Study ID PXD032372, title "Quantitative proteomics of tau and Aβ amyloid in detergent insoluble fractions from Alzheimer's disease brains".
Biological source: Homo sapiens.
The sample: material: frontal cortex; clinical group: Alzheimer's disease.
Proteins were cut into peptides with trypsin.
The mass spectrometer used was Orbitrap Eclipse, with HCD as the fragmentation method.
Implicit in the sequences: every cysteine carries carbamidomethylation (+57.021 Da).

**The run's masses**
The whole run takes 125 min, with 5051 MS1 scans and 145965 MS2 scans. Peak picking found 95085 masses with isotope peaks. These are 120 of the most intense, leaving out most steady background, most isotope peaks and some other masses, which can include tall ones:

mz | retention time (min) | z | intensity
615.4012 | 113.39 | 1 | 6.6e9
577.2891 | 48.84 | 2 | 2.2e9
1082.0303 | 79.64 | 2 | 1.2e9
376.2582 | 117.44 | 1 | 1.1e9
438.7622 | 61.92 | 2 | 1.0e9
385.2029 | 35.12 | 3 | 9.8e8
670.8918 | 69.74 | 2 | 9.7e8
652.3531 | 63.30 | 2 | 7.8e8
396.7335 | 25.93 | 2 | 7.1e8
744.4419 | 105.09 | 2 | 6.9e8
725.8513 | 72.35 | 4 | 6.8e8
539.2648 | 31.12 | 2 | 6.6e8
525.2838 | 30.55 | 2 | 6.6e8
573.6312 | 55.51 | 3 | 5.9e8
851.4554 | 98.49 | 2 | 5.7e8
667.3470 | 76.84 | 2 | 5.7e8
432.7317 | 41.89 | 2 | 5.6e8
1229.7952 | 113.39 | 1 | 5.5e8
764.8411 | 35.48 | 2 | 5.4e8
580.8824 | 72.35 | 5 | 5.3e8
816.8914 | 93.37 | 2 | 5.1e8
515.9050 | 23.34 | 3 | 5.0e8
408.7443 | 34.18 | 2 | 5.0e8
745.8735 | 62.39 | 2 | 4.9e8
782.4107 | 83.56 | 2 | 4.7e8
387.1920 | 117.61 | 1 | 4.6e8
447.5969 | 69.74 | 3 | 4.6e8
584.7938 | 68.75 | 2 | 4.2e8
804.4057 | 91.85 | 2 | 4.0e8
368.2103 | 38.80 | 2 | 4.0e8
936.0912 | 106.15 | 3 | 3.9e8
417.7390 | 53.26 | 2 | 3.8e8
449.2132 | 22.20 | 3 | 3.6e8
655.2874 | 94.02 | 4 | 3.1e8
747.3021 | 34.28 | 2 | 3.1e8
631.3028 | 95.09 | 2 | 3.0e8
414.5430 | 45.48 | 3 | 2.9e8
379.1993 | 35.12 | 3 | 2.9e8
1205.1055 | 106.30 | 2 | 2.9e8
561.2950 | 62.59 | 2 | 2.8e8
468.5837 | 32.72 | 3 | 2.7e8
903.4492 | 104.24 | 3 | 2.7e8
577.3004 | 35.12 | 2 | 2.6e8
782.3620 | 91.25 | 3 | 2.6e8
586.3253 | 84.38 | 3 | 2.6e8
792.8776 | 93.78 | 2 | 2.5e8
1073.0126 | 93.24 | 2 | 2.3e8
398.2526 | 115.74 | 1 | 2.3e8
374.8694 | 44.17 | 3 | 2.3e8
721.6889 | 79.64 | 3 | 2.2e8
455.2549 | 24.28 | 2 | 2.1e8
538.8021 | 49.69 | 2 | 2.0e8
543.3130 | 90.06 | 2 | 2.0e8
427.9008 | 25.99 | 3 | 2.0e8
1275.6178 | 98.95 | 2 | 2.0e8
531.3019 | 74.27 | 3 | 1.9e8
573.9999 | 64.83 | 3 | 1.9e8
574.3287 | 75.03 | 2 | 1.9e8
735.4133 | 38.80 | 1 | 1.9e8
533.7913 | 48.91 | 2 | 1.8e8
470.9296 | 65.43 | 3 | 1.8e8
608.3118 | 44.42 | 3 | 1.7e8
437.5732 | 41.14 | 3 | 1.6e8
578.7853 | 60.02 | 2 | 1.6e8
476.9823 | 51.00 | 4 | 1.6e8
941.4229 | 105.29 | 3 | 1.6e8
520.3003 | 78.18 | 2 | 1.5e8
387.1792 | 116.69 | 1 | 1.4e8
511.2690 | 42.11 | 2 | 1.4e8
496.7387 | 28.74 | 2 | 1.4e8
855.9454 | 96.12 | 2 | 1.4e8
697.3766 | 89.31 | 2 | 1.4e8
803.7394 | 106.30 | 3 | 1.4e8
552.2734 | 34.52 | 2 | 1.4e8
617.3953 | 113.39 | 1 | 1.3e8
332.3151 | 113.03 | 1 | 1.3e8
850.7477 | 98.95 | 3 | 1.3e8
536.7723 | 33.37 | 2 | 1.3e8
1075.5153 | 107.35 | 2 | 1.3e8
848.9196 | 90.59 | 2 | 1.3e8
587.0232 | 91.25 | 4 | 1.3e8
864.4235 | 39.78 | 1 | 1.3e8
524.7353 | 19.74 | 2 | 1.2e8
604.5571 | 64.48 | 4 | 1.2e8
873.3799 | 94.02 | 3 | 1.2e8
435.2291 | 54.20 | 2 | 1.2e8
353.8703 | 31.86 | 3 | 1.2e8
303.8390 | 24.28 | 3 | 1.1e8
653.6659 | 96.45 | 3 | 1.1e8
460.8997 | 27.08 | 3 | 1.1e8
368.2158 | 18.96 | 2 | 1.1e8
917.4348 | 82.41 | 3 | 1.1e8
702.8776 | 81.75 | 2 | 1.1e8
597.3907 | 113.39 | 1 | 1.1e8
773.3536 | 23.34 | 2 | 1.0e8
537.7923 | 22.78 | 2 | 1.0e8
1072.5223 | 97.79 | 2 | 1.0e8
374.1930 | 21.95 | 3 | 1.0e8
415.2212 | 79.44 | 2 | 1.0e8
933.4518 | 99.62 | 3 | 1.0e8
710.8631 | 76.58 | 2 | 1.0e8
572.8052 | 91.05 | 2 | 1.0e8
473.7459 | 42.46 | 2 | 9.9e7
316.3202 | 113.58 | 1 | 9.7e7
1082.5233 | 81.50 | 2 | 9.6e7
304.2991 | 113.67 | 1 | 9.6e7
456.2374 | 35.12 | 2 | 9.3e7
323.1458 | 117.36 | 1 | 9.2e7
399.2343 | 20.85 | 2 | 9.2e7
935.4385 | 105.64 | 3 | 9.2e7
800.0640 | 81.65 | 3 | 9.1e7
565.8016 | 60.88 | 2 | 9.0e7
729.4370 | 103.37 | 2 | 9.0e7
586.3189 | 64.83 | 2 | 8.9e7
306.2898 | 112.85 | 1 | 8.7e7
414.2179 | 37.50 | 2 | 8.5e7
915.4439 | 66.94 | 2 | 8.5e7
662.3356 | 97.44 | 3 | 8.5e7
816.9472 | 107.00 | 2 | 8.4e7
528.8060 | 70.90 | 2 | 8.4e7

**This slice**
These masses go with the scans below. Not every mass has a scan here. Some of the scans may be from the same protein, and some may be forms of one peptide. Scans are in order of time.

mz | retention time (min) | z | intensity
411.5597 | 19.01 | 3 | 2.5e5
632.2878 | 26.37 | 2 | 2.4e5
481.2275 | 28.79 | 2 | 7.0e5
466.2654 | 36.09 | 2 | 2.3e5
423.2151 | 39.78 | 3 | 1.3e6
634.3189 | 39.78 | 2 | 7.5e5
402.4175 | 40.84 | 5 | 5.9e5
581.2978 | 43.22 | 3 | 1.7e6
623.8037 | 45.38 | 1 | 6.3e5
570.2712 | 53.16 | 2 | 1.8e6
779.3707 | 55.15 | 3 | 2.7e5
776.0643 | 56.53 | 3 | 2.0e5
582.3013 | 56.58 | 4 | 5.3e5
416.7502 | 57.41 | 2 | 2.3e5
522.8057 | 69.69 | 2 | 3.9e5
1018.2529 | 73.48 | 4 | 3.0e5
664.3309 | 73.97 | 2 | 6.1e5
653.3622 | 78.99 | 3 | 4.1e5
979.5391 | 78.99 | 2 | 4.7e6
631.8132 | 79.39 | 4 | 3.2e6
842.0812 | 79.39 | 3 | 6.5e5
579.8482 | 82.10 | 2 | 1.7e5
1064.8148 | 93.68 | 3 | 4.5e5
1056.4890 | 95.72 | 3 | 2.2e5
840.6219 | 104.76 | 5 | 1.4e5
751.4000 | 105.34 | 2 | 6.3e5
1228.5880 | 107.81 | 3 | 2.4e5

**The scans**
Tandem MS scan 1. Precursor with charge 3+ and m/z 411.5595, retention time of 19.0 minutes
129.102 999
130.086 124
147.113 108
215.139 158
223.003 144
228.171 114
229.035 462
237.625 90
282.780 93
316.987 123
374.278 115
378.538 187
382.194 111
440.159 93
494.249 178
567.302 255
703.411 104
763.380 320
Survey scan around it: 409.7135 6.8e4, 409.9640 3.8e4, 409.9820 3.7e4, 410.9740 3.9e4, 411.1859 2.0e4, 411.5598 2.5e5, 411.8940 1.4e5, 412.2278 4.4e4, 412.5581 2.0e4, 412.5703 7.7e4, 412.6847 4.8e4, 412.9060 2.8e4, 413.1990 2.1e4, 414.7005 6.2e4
First choice: VKELGGCDKVK - very high
Peak identities: 129.10 is y1-H2O, 130.09 is y1-NH3, 147.11 is y1, 228.17 is b2, 374.28 is y3, 378.54 is y10+++, 382.19 is y7++, 494.25 is b9++, 567.30 is y10++, 763.38 is y7

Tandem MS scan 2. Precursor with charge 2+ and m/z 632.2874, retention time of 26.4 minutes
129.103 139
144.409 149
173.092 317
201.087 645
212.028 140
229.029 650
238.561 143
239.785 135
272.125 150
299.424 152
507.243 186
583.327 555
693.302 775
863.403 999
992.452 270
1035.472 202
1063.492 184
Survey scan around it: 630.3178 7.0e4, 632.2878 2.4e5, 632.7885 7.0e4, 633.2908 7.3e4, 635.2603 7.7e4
First choice: EAAEGLGEDSTGK - high
Peak identities: 129.10 is y1-H2O, 173.09 is a2, 201.09 is b2, 272.13 is b3, 507.24 is y5, 693.30 is y7, 863.40 is y9, 992.45 is y10, 1063.49 is y11

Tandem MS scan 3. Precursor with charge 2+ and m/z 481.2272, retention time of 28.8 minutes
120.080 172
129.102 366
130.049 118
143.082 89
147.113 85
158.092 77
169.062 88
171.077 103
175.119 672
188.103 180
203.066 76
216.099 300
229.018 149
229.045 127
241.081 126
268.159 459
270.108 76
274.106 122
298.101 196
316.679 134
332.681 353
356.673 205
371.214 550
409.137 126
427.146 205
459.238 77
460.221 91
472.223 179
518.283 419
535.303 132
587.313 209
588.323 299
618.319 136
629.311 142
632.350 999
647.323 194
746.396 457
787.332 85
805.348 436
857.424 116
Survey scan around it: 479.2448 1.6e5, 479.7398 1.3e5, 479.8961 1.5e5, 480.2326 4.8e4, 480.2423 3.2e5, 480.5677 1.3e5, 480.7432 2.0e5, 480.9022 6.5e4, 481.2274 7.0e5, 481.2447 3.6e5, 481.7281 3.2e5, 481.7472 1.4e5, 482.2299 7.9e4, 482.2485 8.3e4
First choice: (pyro)-QGEEFGRR - low
Peak identities: 120.08 is immonium F, 158.09 is y1-NH3, 169.06 is b2, 175.12 is y1, 268.16 is y4++, 270.11 is a3, 298.10 is b3, 332.68 is y5++, 371.21 is y3-NH3, 409.14 is b4-H2O, 427.15 is b4, 472.22 is p-H2O++, 518.28 is y4-NH3, 535.30 is y4, 647.32 is y5-NH3, 787.33 is b7

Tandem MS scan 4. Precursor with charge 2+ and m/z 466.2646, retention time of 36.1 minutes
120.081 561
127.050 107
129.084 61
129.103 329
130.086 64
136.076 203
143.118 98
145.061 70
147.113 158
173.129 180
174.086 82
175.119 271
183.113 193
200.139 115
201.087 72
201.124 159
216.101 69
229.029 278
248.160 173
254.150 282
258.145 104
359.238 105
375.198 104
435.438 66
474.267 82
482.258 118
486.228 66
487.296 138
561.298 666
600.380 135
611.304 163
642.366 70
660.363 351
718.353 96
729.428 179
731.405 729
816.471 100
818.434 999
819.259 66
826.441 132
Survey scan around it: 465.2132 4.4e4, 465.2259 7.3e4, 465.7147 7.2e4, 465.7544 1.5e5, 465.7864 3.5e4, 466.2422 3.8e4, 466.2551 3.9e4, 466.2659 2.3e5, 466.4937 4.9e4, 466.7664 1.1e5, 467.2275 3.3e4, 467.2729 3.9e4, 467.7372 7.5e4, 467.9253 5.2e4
First choice: ISAVSVAER - very high
Peak identities: 173.13 is a2, 175.12 is y1, 183.11 is b2-H2O, 201.09 is internal-AE, 201.12 is b2, 254.15 is b3-H2O, 258.15 is internal-SAV, 375.20 is y3, 474.27 is y4, 561.30 is y5, 642.37 is y6-H2O, 660.36 is y6, 731.41 is y7, 818.43 is y8

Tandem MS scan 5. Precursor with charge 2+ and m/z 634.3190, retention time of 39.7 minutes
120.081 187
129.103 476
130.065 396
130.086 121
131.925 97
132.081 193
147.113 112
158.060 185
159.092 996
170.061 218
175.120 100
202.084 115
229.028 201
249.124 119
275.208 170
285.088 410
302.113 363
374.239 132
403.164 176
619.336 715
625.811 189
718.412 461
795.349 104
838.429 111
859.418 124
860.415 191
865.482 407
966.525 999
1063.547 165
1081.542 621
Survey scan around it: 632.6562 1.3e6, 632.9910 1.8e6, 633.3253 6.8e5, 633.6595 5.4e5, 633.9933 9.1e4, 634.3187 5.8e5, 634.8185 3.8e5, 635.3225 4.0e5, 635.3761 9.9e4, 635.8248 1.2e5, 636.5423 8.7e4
First choice: WDTFVSQEKK - very high
Peak identities: 120.08 is immonium F, 129.10 is y1-H2O, 130.09 is y1-NH3, 147.11 is y1, 159.09 is immonium W, 249.12 is internal-TF, 275.21 is y2, 302.11 is b2, 403.16 is b3, 619.34 is y5, 625.81 is p-NH3++, 718.41 is y6, 865.48 is y7, 966.53 is y8, 1063.55 is y9-H2O, 1081.54 is y9

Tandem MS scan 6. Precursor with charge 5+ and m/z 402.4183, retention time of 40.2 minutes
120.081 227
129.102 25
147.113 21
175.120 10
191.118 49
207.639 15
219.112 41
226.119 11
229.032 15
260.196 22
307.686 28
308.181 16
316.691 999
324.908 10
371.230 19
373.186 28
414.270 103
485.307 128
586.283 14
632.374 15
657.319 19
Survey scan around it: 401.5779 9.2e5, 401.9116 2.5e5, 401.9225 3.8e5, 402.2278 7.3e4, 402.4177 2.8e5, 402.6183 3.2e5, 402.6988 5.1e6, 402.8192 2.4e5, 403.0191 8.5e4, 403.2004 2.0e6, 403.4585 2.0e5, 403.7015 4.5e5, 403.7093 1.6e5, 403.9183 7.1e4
First choice: SLESSASLEGSLSKFALPGK - low
Peak identities: 120.08 is immonium F, 129.10 is y1-H2O, 147.11 is y1, 191.12 is internal-FA-CO, 207.64 is y4++, 219.11 is internal-FA, 308.18 is y6-NH3++, 316.69 is y6++, 414.27 is y4, 485.31 is y5, 632.37 is y6

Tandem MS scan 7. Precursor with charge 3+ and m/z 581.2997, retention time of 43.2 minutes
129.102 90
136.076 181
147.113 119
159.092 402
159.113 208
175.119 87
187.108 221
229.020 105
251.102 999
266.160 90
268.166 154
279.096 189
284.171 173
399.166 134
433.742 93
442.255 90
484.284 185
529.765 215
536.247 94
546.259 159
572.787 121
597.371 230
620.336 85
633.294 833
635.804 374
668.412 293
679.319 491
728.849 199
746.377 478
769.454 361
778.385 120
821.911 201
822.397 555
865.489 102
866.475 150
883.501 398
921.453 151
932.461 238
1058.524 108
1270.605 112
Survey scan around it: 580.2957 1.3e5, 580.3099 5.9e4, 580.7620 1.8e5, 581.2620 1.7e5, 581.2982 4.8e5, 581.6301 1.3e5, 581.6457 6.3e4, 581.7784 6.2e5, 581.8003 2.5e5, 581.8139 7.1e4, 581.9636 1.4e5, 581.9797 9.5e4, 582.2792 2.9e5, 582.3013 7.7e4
First choice: VSVVSPDHVSDSTVSAR - high
Peak identities: 159.11 is a2, 175.12 is y1, 187.11 is b2, 268.17 is b3-H2O, 529.77 is y10++, 536.25 is internal-PDHVS, 620.34 is y6, 635.80 is y12++, 679.32 is y13++, 728.85 is y14++, 778.39 is y15++, 821.91 is y16++, 822.40 is y8, 921.45 is y9, 1058.52 is y10, 1270.61 is y12

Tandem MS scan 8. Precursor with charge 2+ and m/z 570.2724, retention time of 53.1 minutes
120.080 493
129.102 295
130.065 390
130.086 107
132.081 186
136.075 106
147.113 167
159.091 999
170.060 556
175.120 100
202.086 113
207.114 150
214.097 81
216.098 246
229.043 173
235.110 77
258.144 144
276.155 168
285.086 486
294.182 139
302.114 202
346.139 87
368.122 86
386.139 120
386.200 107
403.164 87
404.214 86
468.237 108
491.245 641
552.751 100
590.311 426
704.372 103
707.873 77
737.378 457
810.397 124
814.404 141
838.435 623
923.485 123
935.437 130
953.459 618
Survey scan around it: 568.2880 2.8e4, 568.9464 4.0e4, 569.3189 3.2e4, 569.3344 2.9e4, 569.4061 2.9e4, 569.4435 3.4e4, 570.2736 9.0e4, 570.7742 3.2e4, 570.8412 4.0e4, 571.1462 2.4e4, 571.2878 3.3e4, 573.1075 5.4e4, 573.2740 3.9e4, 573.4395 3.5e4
Relative to scan 5, the neutral mass is about 128.09 Da lighter. Recurring here: scan 5's b2, b3 and y1. Shifted by that mass: that scan's y5 to 491.25 (y4 here), y6 to 590.31 (y5 here), y7 to 737.38 (y6 here), y8 to 838.44 (y7 here), y9 to 953.46 (y8 here).
First choice: WDTFVSQEK - very high
Peak identities: 120.08 is immonium F, 129.10 is y1-H2O, 130.09 is y1-NH3, 147.11 is y1, 159.09 is immonium W, 216.10 is internal-SQ, 258.14 is y2-H2O, 276.16 is y2, 302.11 is b2, 386.20 is y3-H2O, 403.16 is b3, 404.21 is y3, 491.25 is y4, 590.31 is y5, 737.38 is y6, 838.44 is y7, 935.44 is y8-H2O, 953.46 is y8

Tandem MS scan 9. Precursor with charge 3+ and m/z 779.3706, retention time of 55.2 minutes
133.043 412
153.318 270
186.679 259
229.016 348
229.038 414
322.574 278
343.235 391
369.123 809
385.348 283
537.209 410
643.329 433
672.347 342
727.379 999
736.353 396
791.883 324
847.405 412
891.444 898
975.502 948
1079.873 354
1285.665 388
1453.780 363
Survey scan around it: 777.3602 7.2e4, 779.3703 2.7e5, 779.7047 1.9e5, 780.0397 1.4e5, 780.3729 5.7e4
First choice: EPCPAAQEPAPSEDRNPFPVK - high
Peak identities: 133.04 is immonium C(cam), 343.24 is y3, 369.12 is b3-H2O, 537.21 is b5-H2O, 643.33 is y11++, 727.38 is y13++, 736.35 is y20+++, 791.88 is y14++, 847.41 is y15-NH3++, 891.44 is y16++, 975.50 is y18++, 1285.67 is y11

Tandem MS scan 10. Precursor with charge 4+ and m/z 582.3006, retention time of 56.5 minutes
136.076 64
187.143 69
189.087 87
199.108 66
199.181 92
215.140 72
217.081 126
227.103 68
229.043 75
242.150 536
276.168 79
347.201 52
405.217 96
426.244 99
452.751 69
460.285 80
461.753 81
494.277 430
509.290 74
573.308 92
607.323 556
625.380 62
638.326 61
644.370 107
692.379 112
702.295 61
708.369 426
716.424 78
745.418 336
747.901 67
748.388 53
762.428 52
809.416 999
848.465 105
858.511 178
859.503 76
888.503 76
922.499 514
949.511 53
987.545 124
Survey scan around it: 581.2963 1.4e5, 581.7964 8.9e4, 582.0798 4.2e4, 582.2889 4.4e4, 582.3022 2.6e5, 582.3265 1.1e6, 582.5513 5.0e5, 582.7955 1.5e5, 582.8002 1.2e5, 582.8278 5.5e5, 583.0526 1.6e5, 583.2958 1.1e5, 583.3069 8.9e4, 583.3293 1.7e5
First choice: SEAALDDLQGLPEPQHAKPGPR - high
Peak identities: 189.09 is a2, 217.08 is b2, 405.22 is y11+++, 426.24 is y4, 494.28 is y9++, 607.32 is y11++, 625.38 is y6, 692.38 is y13++, 702.30 is b7, 745.42 is y7-NH3, 747.90 is y14-NH3++, 762.43 is y7, 987.55 is y9
Probable co-eluting peptide: GAILTTM(ox)LATR (2+, m/z 582.33): 242.15 is b3, 276.17 is y2, 347.20 is y3, 460.29 is y4, 708.37 is y6, 809.42 is y7, 922.50 is y8

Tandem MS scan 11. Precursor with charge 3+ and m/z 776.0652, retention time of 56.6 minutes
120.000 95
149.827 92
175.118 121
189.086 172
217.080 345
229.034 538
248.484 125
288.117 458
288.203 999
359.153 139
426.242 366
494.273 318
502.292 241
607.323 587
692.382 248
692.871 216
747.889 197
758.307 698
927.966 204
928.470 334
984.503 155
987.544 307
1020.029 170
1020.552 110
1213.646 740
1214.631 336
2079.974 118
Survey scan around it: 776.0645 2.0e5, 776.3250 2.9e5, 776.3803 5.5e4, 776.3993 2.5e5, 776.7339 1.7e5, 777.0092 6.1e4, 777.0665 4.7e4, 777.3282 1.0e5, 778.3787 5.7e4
The same neutral mass as scan 10, at another charge and at about the same time. Recurring here: scan 10's b2, y4, y9, y9++, y11++ and y13++.
First choice: SEAALDDLQGLPEPQHAKPGPR - high
Peak identities: 175.12 is y1, 189.09 is a2, 217.08 is b2, 288.12 is b3, 359.15 is b4, 426.24 is y4, 494.27 is y9++, 607.32 is y11++, 692.38 is y13++, 747.89 is y14-NH3++, 927.97 is y17++, 928.47 is y17++ isotope, 984.50 is y18++, 987.54 is y9, 1020.03 is y19++, 1213.65 is y11

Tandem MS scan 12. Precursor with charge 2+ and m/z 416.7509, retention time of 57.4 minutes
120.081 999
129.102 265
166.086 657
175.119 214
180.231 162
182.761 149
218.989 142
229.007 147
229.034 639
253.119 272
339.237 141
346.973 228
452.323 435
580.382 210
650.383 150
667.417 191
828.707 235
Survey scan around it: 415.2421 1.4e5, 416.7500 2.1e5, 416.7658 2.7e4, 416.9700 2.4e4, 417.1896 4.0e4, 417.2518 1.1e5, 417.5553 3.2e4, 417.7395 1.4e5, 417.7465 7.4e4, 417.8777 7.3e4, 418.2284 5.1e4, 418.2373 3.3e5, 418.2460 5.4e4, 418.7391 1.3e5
First choice: KPLLQSF - very high
Peak identities: 120.08 is immonium F, 166.09 is y1, 253.12 is y2, 339.24 is b3, 452.32 is b4, 580.38 is b5, 650.38 is b6-NH3, 667.42 is b6

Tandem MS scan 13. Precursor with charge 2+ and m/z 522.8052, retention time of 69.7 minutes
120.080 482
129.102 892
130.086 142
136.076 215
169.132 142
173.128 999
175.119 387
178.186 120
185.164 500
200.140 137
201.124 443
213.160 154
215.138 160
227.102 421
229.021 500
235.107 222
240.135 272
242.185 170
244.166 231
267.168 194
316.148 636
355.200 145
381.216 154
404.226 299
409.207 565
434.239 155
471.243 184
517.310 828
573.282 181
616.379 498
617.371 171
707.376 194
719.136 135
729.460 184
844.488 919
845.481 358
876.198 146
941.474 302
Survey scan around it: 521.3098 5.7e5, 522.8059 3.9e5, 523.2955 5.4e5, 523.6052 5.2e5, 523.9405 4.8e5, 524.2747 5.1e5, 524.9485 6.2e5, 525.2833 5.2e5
First choice: SIDLVLAASR - very high
Peak identities: 173.13 is a2, 175.12 is y1, 185.16 is internal-LV-CO, 201.12 is b2, 213.16 is internal-LV, 316.15 is b3, 404.23 is y4, 517.31 is y5, 616.38 is y6, 729.46 is y7, 844.49 is y8

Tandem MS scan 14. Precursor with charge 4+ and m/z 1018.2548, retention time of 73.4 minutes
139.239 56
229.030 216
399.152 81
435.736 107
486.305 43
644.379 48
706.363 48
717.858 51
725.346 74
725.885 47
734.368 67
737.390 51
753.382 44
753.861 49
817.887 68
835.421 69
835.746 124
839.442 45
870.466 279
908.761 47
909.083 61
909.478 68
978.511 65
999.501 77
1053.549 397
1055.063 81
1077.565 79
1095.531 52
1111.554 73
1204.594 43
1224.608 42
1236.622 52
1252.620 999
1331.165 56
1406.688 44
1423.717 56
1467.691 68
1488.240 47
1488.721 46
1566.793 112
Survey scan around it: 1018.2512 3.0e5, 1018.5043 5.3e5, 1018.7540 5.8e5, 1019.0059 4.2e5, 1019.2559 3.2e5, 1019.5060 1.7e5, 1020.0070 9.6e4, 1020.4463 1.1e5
First choice: LQHSSALTASVEEGGVPGEDPSSRPATPELAEPESAPTLR - high
Peak identities: 399.15 is internal-PGED, 435.74 is y8++, 486.31 is y4, 644.38 is y6, 725.35 is b15-H2O++, 734.37 is b15++, 737.39 is b7, 835.42 is y24+++, 870.47 is y8, 909.48 is b9, 978.51 is b10-H2O, 999.50 is y9, 1053.55 is y20++, 1077.57 is b11-H2O, 1224.61 is b12, 1252.62 is y24++, 1331.17 is b27++, 1423.72 is y28++, 1467.69 is b15, 1488.24 is y29++, 1566.79 is b16

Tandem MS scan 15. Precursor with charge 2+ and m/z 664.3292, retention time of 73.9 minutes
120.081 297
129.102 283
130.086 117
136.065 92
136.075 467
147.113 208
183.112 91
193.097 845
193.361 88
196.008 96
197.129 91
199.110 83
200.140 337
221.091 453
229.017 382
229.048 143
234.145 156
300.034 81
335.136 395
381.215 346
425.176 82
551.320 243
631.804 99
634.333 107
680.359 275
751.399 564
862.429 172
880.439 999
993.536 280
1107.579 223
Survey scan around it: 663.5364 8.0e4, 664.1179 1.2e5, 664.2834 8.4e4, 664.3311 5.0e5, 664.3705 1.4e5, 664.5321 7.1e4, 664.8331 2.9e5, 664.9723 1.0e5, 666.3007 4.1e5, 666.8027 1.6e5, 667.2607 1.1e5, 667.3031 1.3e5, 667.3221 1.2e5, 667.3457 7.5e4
First choice: GYNIEAEGLFSK - very high
Peak identities: 120.08 is immonium F, 129.10 is y1-H2O, 130.09 is y1-NH3, 136.08 is immonium Y, 147.11 is y1, 193.10 is a2, 221.09 is b2, 234.15 is y2, 335.14 is b3, 381.22 is y3, 551.32 is y5, 680.36 is y6, 751.40 is y7, 862.43 is y8-H2O, 880.44 is y8, 993.54 is y9, 1107.58 is y10

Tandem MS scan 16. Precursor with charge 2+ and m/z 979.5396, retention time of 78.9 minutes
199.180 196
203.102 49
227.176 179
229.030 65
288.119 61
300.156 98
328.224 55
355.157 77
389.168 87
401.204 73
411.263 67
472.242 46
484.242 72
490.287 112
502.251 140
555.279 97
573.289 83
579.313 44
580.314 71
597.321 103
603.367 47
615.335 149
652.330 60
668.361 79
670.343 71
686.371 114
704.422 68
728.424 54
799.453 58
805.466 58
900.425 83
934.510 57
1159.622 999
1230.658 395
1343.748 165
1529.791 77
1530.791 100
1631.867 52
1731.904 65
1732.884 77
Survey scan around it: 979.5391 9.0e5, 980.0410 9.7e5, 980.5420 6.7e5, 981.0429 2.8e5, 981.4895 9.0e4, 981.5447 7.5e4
First choice: IITTGELAPQETTITEIK - very high
Peak identities: 199.18 is a2, 203.10 is internal-TT, 227.18 is b2, 288.12 is internal-TGE, 300.16 is internal-GEL, 328.22 is b3, 389.17 is internal-TTGE, 401.20 is internal-TGEL, 411.26 is b4-H2O, 490.29 is y4, 580.31 is y10++, 597.32 is b6-H2O, 603.37 is y5, 615.34 is b6, 670.34 is internal-PQETTI, 704.42 is y6, 728.42 is b7, 799.45 is b8, 805.47 is y7, 934.51 is y8, 1159.62 is y10, 1230.66 is y11, 1343.75 is y12, 1731.90 is y16

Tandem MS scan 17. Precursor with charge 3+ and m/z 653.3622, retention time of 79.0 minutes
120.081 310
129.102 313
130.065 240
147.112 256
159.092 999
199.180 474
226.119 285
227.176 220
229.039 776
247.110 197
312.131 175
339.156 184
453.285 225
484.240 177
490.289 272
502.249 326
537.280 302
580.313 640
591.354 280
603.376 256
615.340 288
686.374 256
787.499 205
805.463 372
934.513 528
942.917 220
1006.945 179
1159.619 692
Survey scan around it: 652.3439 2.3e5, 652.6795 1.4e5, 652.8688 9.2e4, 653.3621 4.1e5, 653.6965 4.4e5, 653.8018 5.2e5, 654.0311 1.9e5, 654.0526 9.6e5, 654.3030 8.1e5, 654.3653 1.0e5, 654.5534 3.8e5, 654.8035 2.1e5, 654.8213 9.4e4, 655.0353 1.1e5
The same neutral mass as scan 16, in a different charge state and at about the same time. Recurring here: that scan's b2, b6, y4, y5, y7, y8, y10 and y10++.
First choice: IITTGELAPQETTITEIK - high
Peak identities: 129.10 is y1-H2O, 147.11 is y1, 199.18 is a2, 226.12 is internal-PQ, 227.18 is b2, 490.29 is y4, 580.31 is y10++, 603.38 is y5, 615.34 is b6, 805.46 is y7, 934.51 is y8, 1159.62 is y10

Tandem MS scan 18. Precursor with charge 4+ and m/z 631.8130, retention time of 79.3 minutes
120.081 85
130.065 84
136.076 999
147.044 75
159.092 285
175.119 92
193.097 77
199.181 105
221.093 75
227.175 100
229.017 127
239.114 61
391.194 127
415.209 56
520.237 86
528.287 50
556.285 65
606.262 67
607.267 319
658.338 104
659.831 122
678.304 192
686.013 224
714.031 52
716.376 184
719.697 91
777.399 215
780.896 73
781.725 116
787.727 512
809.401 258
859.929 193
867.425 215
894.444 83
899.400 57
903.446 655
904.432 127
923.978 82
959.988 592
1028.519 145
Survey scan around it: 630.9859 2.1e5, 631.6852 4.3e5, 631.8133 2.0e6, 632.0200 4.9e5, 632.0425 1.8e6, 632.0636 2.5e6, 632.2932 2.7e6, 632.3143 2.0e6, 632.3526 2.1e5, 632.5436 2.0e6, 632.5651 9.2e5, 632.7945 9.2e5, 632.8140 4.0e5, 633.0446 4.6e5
First choice: YGFTHLSTGELLREELASESER - very high
Peak identities: 120.08 is immonium F, 136.08 is immonium Y, 175.12 is y1, 193.10 is a2, 199.18 is internal-LL-CO, 221.09 is b2, 227.18 is internal-LL, 239.11 is internal-TH, 391.19 is y3, 520.24 is y4, 606.26 is b5, 607.27 is y5, 659.83 is y11++, 678.30 is y6, 686.01 is y18+++, 716.38 is y12++, 719.70 is y19+++, 780.90 is y13++, 787.73 is y21+++, 809.40 is y14++, 859.93 is y15++, 867.43 is b15++, 894.44 is y16-H2O++, 903.45 is y16++, 923.98 is b16++, 959.99 is y17++, 1028.52 is y18++

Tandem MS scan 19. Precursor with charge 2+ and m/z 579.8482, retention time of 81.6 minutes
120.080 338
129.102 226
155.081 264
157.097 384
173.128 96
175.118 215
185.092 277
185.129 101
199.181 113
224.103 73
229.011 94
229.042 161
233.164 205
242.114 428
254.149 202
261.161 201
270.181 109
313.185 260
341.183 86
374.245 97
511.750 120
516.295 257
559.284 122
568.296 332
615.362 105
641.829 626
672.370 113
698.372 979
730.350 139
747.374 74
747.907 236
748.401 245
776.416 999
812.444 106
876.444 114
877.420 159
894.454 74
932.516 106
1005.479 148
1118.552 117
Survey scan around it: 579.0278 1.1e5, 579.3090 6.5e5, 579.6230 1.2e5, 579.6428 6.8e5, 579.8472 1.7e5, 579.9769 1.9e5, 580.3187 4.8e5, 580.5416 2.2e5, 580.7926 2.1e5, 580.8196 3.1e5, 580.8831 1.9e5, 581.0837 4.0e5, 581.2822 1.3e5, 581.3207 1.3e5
First choice: IIFIIGGPGSGK - high
Peak identities: 120.08 is immonium F, 129.10 is y1-H2O, 199.18 is a2, 374.25 is b3, 559.28 is y7, 672.37 is y8, 932.52 is y10

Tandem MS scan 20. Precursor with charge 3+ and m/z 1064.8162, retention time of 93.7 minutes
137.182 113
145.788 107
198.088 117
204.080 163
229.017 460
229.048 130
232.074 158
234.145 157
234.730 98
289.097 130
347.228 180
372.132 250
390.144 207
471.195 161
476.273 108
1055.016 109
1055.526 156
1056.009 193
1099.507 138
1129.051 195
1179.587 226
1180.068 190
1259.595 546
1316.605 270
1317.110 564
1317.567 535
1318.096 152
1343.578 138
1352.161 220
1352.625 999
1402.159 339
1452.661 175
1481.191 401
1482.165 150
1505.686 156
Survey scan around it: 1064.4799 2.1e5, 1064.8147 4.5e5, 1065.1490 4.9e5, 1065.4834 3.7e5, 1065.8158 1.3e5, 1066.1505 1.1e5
First choice: no peptide assigned

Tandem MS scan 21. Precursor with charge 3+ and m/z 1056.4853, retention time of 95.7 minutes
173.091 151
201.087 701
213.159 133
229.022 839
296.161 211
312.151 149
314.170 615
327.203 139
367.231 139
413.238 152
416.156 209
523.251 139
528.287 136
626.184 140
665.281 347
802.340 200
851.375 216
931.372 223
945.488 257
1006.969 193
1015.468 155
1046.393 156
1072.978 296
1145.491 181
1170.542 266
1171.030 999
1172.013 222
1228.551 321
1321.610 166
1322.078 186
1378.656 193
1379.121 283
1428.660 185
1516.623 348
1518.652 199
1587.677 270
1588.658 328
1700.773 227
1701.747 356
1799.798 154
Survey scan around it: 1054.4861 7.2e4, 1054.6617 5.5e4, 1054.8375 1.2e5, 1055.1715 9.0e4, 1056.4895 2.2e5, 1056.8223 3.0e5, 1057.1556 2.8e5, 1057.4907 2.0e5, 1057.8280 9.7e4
First choice: EALVNWDPVDQTVLANEQVDEHGCSWR - very high
Peak identities: 173.09 is a2, 201.09 is b2, 296.16 is b3-H2O, 314.17 is b3, 327.20 is internal-LVN, 413.24 is b4, 416.16 is internal-NWD, 665.28 is y5, 802.34 is y6, 931.37 is y7, 1046.39 is y8, 1145.49 is y9, 1170.54 is y20++, 1516.62 is y12, 1587.68 is y13, 1700.77 is y14, 1799.80 is y15

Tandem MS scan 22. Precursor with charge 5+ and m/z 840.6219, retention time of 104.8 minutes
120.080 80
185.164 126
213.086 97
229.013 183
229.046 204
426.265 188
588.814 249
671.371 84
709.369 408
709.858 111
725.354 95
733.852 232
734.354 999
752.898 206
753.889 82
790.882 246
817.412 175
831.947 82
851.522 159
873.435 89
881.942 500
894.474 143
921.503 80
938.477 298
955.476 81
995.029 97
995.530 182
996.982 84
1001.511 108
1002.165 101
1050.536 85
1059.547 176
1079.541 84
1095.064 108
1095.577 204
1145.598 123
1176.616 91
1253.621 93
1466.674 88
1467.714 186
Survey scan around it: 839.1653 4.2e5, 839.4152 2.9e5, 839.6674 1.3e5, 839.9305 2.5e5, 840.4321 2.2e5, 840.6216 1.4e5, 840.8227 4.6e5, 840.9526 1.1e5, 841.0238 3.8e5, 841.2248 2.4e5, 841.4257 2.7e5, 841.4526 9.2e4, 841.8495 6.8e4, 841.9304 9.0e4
First choice: LPPIHQFSIESDTDLSETAELIEEYEVFDPTRPRPK - high
Peak identities: 120.08 is immonium F, 213.09 is internal-DP, 426.27 is y7++, 671.37 is y11++, 752.90 is y12++, 790.88 is b14++, 817.41 is y13++, 851.52 is y7, 873.44 is y14-NH3++, 881.94 is y14++, 938.48 is y15++, 955.48 is b17++, 995.03 is y16++, 995.53 is y16++ isotope, 996.98 is b18-H2O++, 1050.54 is y17-H2O++, 1059.55 is y17++, 1095.06 is y18++, 1145.60 is y19++, 1253.62 is y21++

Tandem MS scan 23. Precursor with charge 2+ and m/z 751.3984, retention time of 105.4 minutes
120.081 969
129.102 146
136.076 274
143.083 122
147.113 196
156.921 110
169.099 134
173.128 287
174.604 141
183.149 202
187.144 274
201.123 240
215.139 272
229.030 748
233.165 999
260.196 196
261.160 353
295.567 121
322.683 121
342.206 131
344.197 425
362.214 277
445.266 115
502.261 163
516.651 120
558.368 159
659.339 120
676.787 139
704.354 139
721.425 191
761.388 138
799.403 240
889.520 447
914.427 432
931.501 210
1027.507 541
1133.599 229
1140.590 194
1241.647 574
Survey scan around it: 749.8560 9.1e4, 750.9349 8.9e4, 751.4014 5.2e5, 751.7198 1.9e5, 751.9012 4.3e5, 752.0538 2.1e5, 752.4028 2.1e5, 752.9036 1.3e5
First choice: FITLIDNFYDLK - very high
Peak identities: 120.08 is immonium F, 129.10 is y1-H2O, 136.08 is immonium Y, 147.11 is y1, 187.14 is internal-IT-CO, 215.14 is internal-IT, 233.17 is a2, 260.20 is y2, 261.16 is b2, 344.20 is b3-H2O, 362.21 is b3, 799.40 is y6, 914.43 is y7, 1027.51 is y8, 1140.59 is y9, 1241.65 is y10

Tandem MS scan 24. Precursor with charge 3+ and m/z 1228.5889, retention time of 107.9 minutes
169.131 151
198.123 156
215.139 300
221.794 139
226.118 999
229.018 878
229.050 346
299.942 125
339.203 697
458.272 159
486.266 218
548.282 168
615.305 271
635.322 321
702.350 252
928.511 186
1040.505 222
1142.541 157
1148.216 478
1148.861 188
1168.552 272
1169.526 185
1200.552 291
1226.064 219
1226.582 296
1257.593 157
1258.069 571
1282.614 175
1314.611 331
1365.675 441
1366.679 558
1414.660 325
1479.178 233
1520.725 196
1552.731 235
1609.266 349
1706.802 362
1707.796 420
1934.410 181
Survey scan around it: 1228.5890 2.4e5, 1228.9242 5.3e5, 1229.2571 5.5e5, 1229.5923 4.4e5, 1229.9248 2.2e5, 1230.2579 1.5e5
First choice: EIPQLFESLLN(deam)GLM(ox)CSKPEDPVEYLESCLQK - low
Peak identities: 215.14 is a2, 548.28 is y4, 635.32 is y5, 1040.51 is y8, 1365.68 is y11, 1366.68 is y11 isotope, 1706.80 is y14, 1707.80 is y14 isotope

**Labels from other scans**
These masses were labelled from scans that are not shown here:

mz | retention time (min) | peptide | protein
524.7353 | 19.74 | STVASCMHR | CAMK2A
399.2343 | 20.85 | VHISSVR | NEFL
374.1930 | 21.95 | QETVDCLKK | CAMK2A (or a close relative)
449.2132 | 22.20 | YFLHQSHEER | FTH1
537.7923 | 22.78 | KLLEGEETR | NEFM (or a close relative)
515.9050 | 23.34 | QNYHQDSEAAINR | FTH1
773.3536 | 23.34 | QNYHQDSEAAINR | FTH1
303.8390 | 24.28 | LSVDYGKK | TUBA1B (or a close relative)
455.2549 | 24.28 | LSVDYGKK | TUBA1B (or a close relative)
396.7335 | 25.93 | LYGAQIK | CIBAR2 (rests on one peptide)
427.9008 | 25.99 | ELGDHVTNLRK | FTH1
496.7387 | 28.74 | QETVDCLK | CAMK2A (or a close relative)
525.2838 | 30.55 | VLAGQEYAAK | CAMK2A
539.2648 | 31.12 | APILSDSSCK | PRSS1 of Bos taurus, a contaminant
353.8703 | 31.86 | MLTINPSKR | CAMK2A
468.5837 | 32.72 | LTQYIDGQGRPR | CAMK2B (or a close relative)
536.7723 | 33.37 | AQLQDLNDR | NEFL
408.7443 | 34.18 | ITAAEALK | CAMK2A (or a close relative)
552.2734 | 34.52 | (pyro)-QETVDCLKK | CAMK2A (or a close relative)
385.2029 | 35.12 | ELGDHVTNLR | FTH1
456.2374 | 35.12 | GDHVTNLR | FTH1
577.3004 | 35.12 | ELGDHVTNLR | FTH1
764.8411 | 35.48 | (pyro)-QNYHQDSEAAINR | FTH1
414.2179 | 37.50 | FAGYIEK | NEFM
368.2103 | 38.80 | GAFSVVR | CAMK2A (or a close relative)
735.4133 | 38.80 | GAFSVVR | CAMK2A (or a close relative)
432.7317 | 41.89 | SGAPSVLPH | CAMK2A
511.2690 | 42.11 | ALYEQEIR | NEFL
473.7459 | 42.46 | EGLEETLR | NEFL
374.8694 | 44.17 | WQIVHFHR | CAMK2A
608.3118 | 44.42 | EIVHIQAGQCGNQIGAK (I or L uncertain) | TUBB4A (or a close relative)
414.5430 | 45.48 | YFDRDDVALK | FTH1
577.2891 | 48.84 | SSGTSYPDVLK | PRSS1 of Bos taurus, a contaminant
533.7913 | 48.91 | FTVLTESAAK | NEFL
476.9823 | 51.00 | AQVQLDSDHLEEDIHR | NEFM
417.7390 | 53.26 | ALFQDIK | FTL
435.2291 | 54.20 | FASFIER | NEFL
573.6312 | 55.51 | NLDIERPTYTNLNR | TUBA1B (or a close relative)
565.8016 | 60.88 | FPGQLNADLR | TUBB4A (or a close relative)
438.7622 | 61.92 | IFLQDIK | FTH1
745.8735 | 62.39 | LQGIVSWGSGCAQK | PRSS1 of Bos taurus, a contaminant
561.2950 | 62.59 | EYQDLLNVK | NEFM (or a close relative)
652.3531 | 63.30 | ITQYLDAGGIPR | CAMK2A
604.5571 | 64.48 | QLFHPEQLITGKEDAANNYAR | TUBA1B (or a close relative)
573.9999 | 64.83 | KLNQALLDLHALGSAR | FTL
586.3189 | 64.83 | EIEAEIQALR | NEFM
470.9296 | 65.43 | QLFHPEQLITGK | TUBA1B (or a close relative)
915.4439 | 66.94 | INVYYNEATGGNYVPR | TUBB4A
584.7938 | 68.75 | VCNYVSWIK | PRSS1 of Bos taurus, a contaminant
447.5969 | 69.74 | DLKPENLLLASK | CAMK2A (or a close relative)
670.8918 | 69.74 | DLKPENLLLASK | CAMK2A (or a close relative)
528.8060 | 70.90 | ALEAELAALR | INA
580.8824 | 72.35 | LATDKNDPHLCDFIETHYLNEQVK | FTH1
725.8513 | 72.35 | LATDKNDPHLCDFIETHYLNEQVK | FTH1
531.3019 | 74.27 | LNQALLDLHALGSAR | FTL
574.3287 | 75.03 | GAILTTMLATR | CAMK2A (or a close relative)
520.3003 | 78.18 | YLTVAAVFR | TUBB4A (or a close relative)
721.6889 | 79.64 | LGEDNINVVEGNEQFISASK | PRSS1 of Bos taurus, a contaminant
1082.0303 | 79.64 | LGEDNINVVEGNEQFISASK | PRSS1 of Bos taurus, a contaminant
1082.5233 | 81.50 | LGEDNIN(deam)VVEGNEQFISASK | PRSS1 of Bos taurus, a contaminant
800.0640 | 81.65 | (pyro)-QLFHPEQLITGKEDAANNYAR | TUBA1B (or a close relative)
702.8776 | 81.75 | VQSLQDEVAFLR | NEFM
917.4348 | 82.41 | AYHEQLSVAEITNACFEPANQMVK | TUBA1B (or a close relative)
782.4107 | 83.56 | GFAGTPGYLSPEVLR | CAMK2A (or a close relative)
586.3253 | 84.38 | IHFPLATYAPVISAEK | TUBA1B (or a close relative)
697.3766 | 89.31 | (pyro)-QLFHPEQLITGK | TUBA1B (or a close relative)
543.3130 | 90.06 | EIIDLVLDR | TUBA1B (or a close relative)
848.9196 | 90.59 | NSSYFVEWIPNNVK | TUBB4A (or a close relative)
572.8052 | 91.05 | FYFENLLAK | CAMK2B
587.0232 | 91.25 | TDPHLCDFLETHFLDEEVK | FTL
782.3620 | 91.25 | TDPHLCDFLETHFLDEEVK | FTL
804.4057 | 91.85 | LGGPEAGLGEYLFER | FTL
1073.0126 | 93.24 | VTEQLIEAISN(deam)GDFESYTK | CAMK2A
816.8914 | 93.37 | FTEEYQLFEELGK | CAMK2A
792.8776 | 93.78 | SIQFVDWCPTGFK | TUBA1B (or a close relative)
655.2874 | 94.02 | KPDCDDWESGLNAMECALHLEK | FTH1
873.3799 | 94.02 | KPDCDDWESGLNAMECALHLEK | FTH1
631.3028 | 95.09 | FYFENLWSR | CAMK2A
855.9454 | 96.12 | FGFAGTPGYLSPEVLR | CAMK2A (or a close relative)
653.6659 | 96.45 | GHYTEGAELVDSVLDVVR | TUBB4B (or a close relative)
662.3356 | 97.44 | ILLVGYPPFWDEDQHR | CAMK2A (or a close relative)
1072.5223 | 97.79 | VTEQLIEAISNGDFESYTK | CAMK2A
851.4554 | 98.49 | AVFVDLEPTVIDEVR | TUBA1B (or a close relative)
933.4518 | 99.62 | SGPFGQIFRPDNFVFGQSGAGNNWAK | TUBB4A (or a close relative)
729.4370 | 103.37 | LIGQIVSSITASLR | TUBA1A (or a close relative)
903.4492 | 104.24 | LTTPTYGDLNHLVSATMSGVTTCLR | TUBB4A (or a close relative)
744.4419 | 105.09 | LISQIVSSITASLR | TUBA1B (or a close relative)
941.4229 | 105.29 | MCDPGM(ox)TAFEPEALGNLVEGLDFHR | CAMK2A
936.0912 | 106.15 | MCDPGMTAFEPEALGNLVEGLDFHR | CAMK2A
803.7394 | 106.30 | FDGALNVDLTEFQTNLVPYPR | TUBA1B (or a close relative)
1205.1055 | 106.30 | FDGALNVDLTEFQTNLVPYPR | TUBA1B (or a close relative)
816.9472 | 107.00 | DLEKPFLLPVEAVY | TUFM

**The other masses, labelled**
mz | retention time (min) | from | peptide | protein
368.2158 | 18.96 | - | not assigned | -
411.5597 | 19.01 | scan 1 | VKELGGCDKVK | AK5
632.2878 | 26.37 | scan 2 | EAAEGLGEDSTGK | CRACDL
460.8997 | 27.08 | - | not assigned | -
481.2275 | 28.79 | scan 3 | (pyro)-QGEEFGRR (uncertain) | AK5, if the peptide is right
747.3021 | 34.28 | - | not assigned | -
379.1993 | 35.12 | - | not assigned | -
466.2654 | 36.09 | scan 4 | ISAVSVAER | DHX9
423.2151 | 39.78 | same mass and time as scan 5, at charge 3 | WDTFVSQEKK | AK5
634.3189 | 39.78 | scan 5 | WDTFVSQEKK | AK5
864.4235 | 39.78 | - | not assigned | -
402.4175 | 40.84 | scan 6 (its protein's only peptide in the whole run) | SLESSASLEGSLSKFALPGK (uncertain) | DENND4A, if the peptide is right (rests on one peptide)
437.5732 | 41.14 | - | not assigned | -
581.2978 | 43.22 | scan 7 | VSVVSPDHVSDSTVSAR | CRACDL
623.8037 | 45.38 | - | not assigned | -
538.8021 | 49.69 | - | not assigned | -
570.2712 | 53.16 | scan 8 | WDTFVSQEK | AK5
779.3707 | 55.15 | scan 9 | EPCPAAQEPAPSEDRNPFPVK | CRACDL
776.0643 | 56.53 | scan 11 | SEAALDDLQGLPEPQHAKPGPR | CRACDL
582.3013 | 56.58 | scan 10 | SEAALDDLQGLPEPQHAKPGPR | CRACDL
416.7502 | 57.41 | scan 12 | KPLLQSF | CRACDL
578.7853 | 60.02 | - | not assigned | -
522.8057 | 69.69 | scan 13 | SIDLVLAASR | NBAS
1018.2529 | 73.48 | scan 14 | LQHSSALTASVEEGGVPGEDPSSRPATPELAEPESAPTLR | CRACDL
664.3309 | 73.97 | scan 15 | GYNIEAEGLFSK | AFG1L
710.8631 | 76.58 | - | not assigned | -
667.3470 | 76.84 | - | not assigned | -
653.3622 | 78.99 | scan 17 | IITTGELAPQETTITEIK | AK5
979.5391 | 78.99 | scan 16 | IITTGELAPQETTITEIK | AK5
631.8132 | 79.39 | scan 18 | YGFTHLSTGELLREELASESER | AK5
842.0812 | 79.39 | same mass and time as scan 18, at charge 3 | YGFTHLSTGELLREELASESER | AK5
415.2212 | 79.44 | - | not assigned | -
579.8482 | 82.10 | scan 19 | IIFIIGGPGSGK | AK5
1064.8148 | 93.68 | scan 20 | not assigned | -
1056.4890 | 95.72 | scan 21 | EALVNWDPVDQTVLANEQVDEHGCSWR | LARS2
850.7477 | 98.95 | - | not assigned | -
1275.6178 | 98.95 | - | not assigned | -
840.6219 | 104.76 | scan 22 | LPPIHQFSIESDTDLSETAELIEEYEVFDPTRPRPK | AK5
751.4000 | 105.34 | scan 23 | FITLIDNFYDLK | AFG1L
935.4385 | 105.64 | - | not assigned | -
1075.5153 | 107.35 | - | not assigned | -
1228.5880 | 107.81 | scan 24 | EIPQLFESLLN(deam)GLM(ox)CSKPEDPVEYLESCLQK (uncertain) | AK5, if the peptide is right
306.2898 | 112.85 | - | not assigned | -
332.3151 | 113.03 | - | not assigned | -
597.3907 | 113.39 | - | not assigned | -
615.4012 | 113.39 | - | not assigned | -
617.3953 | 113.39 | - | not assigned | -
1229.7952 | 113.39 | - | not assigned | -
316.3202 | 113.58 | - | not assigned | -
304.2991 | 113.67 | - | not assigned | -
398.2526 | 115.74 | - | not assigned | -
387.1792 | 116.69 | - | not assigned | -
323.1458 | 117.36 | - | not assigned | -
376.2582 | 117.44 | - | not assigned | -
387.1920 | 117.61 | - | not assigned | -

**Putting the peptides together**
- Scans 1, 5, 8, 16, 17, 18, 19 and 22: 7 peptides of Adenylate kinase isoenzyme 5 (AK5, Q9Y6K8). These scans cover residues 45-65, 98-133, 186-203, 378-389 and 400-421 of its 562 residues. Scans 3 and 24 may belong here too.
- Scans 2, 7, 9, 10, 11, 12 and 14: 6 peptides of CRACD-like protein (CRACDL, Q6NV74). These scans cover residues 13-25, 181-197, 312-351, 609-630, 665-685 and 765-771 of its 962 residues.
- Scans 15 and 23: 2 peptides of AFG1-like ATPase (AFG1L, Q8WV93). These scans cover residues 110-121 and 390-401 of its 481 residues.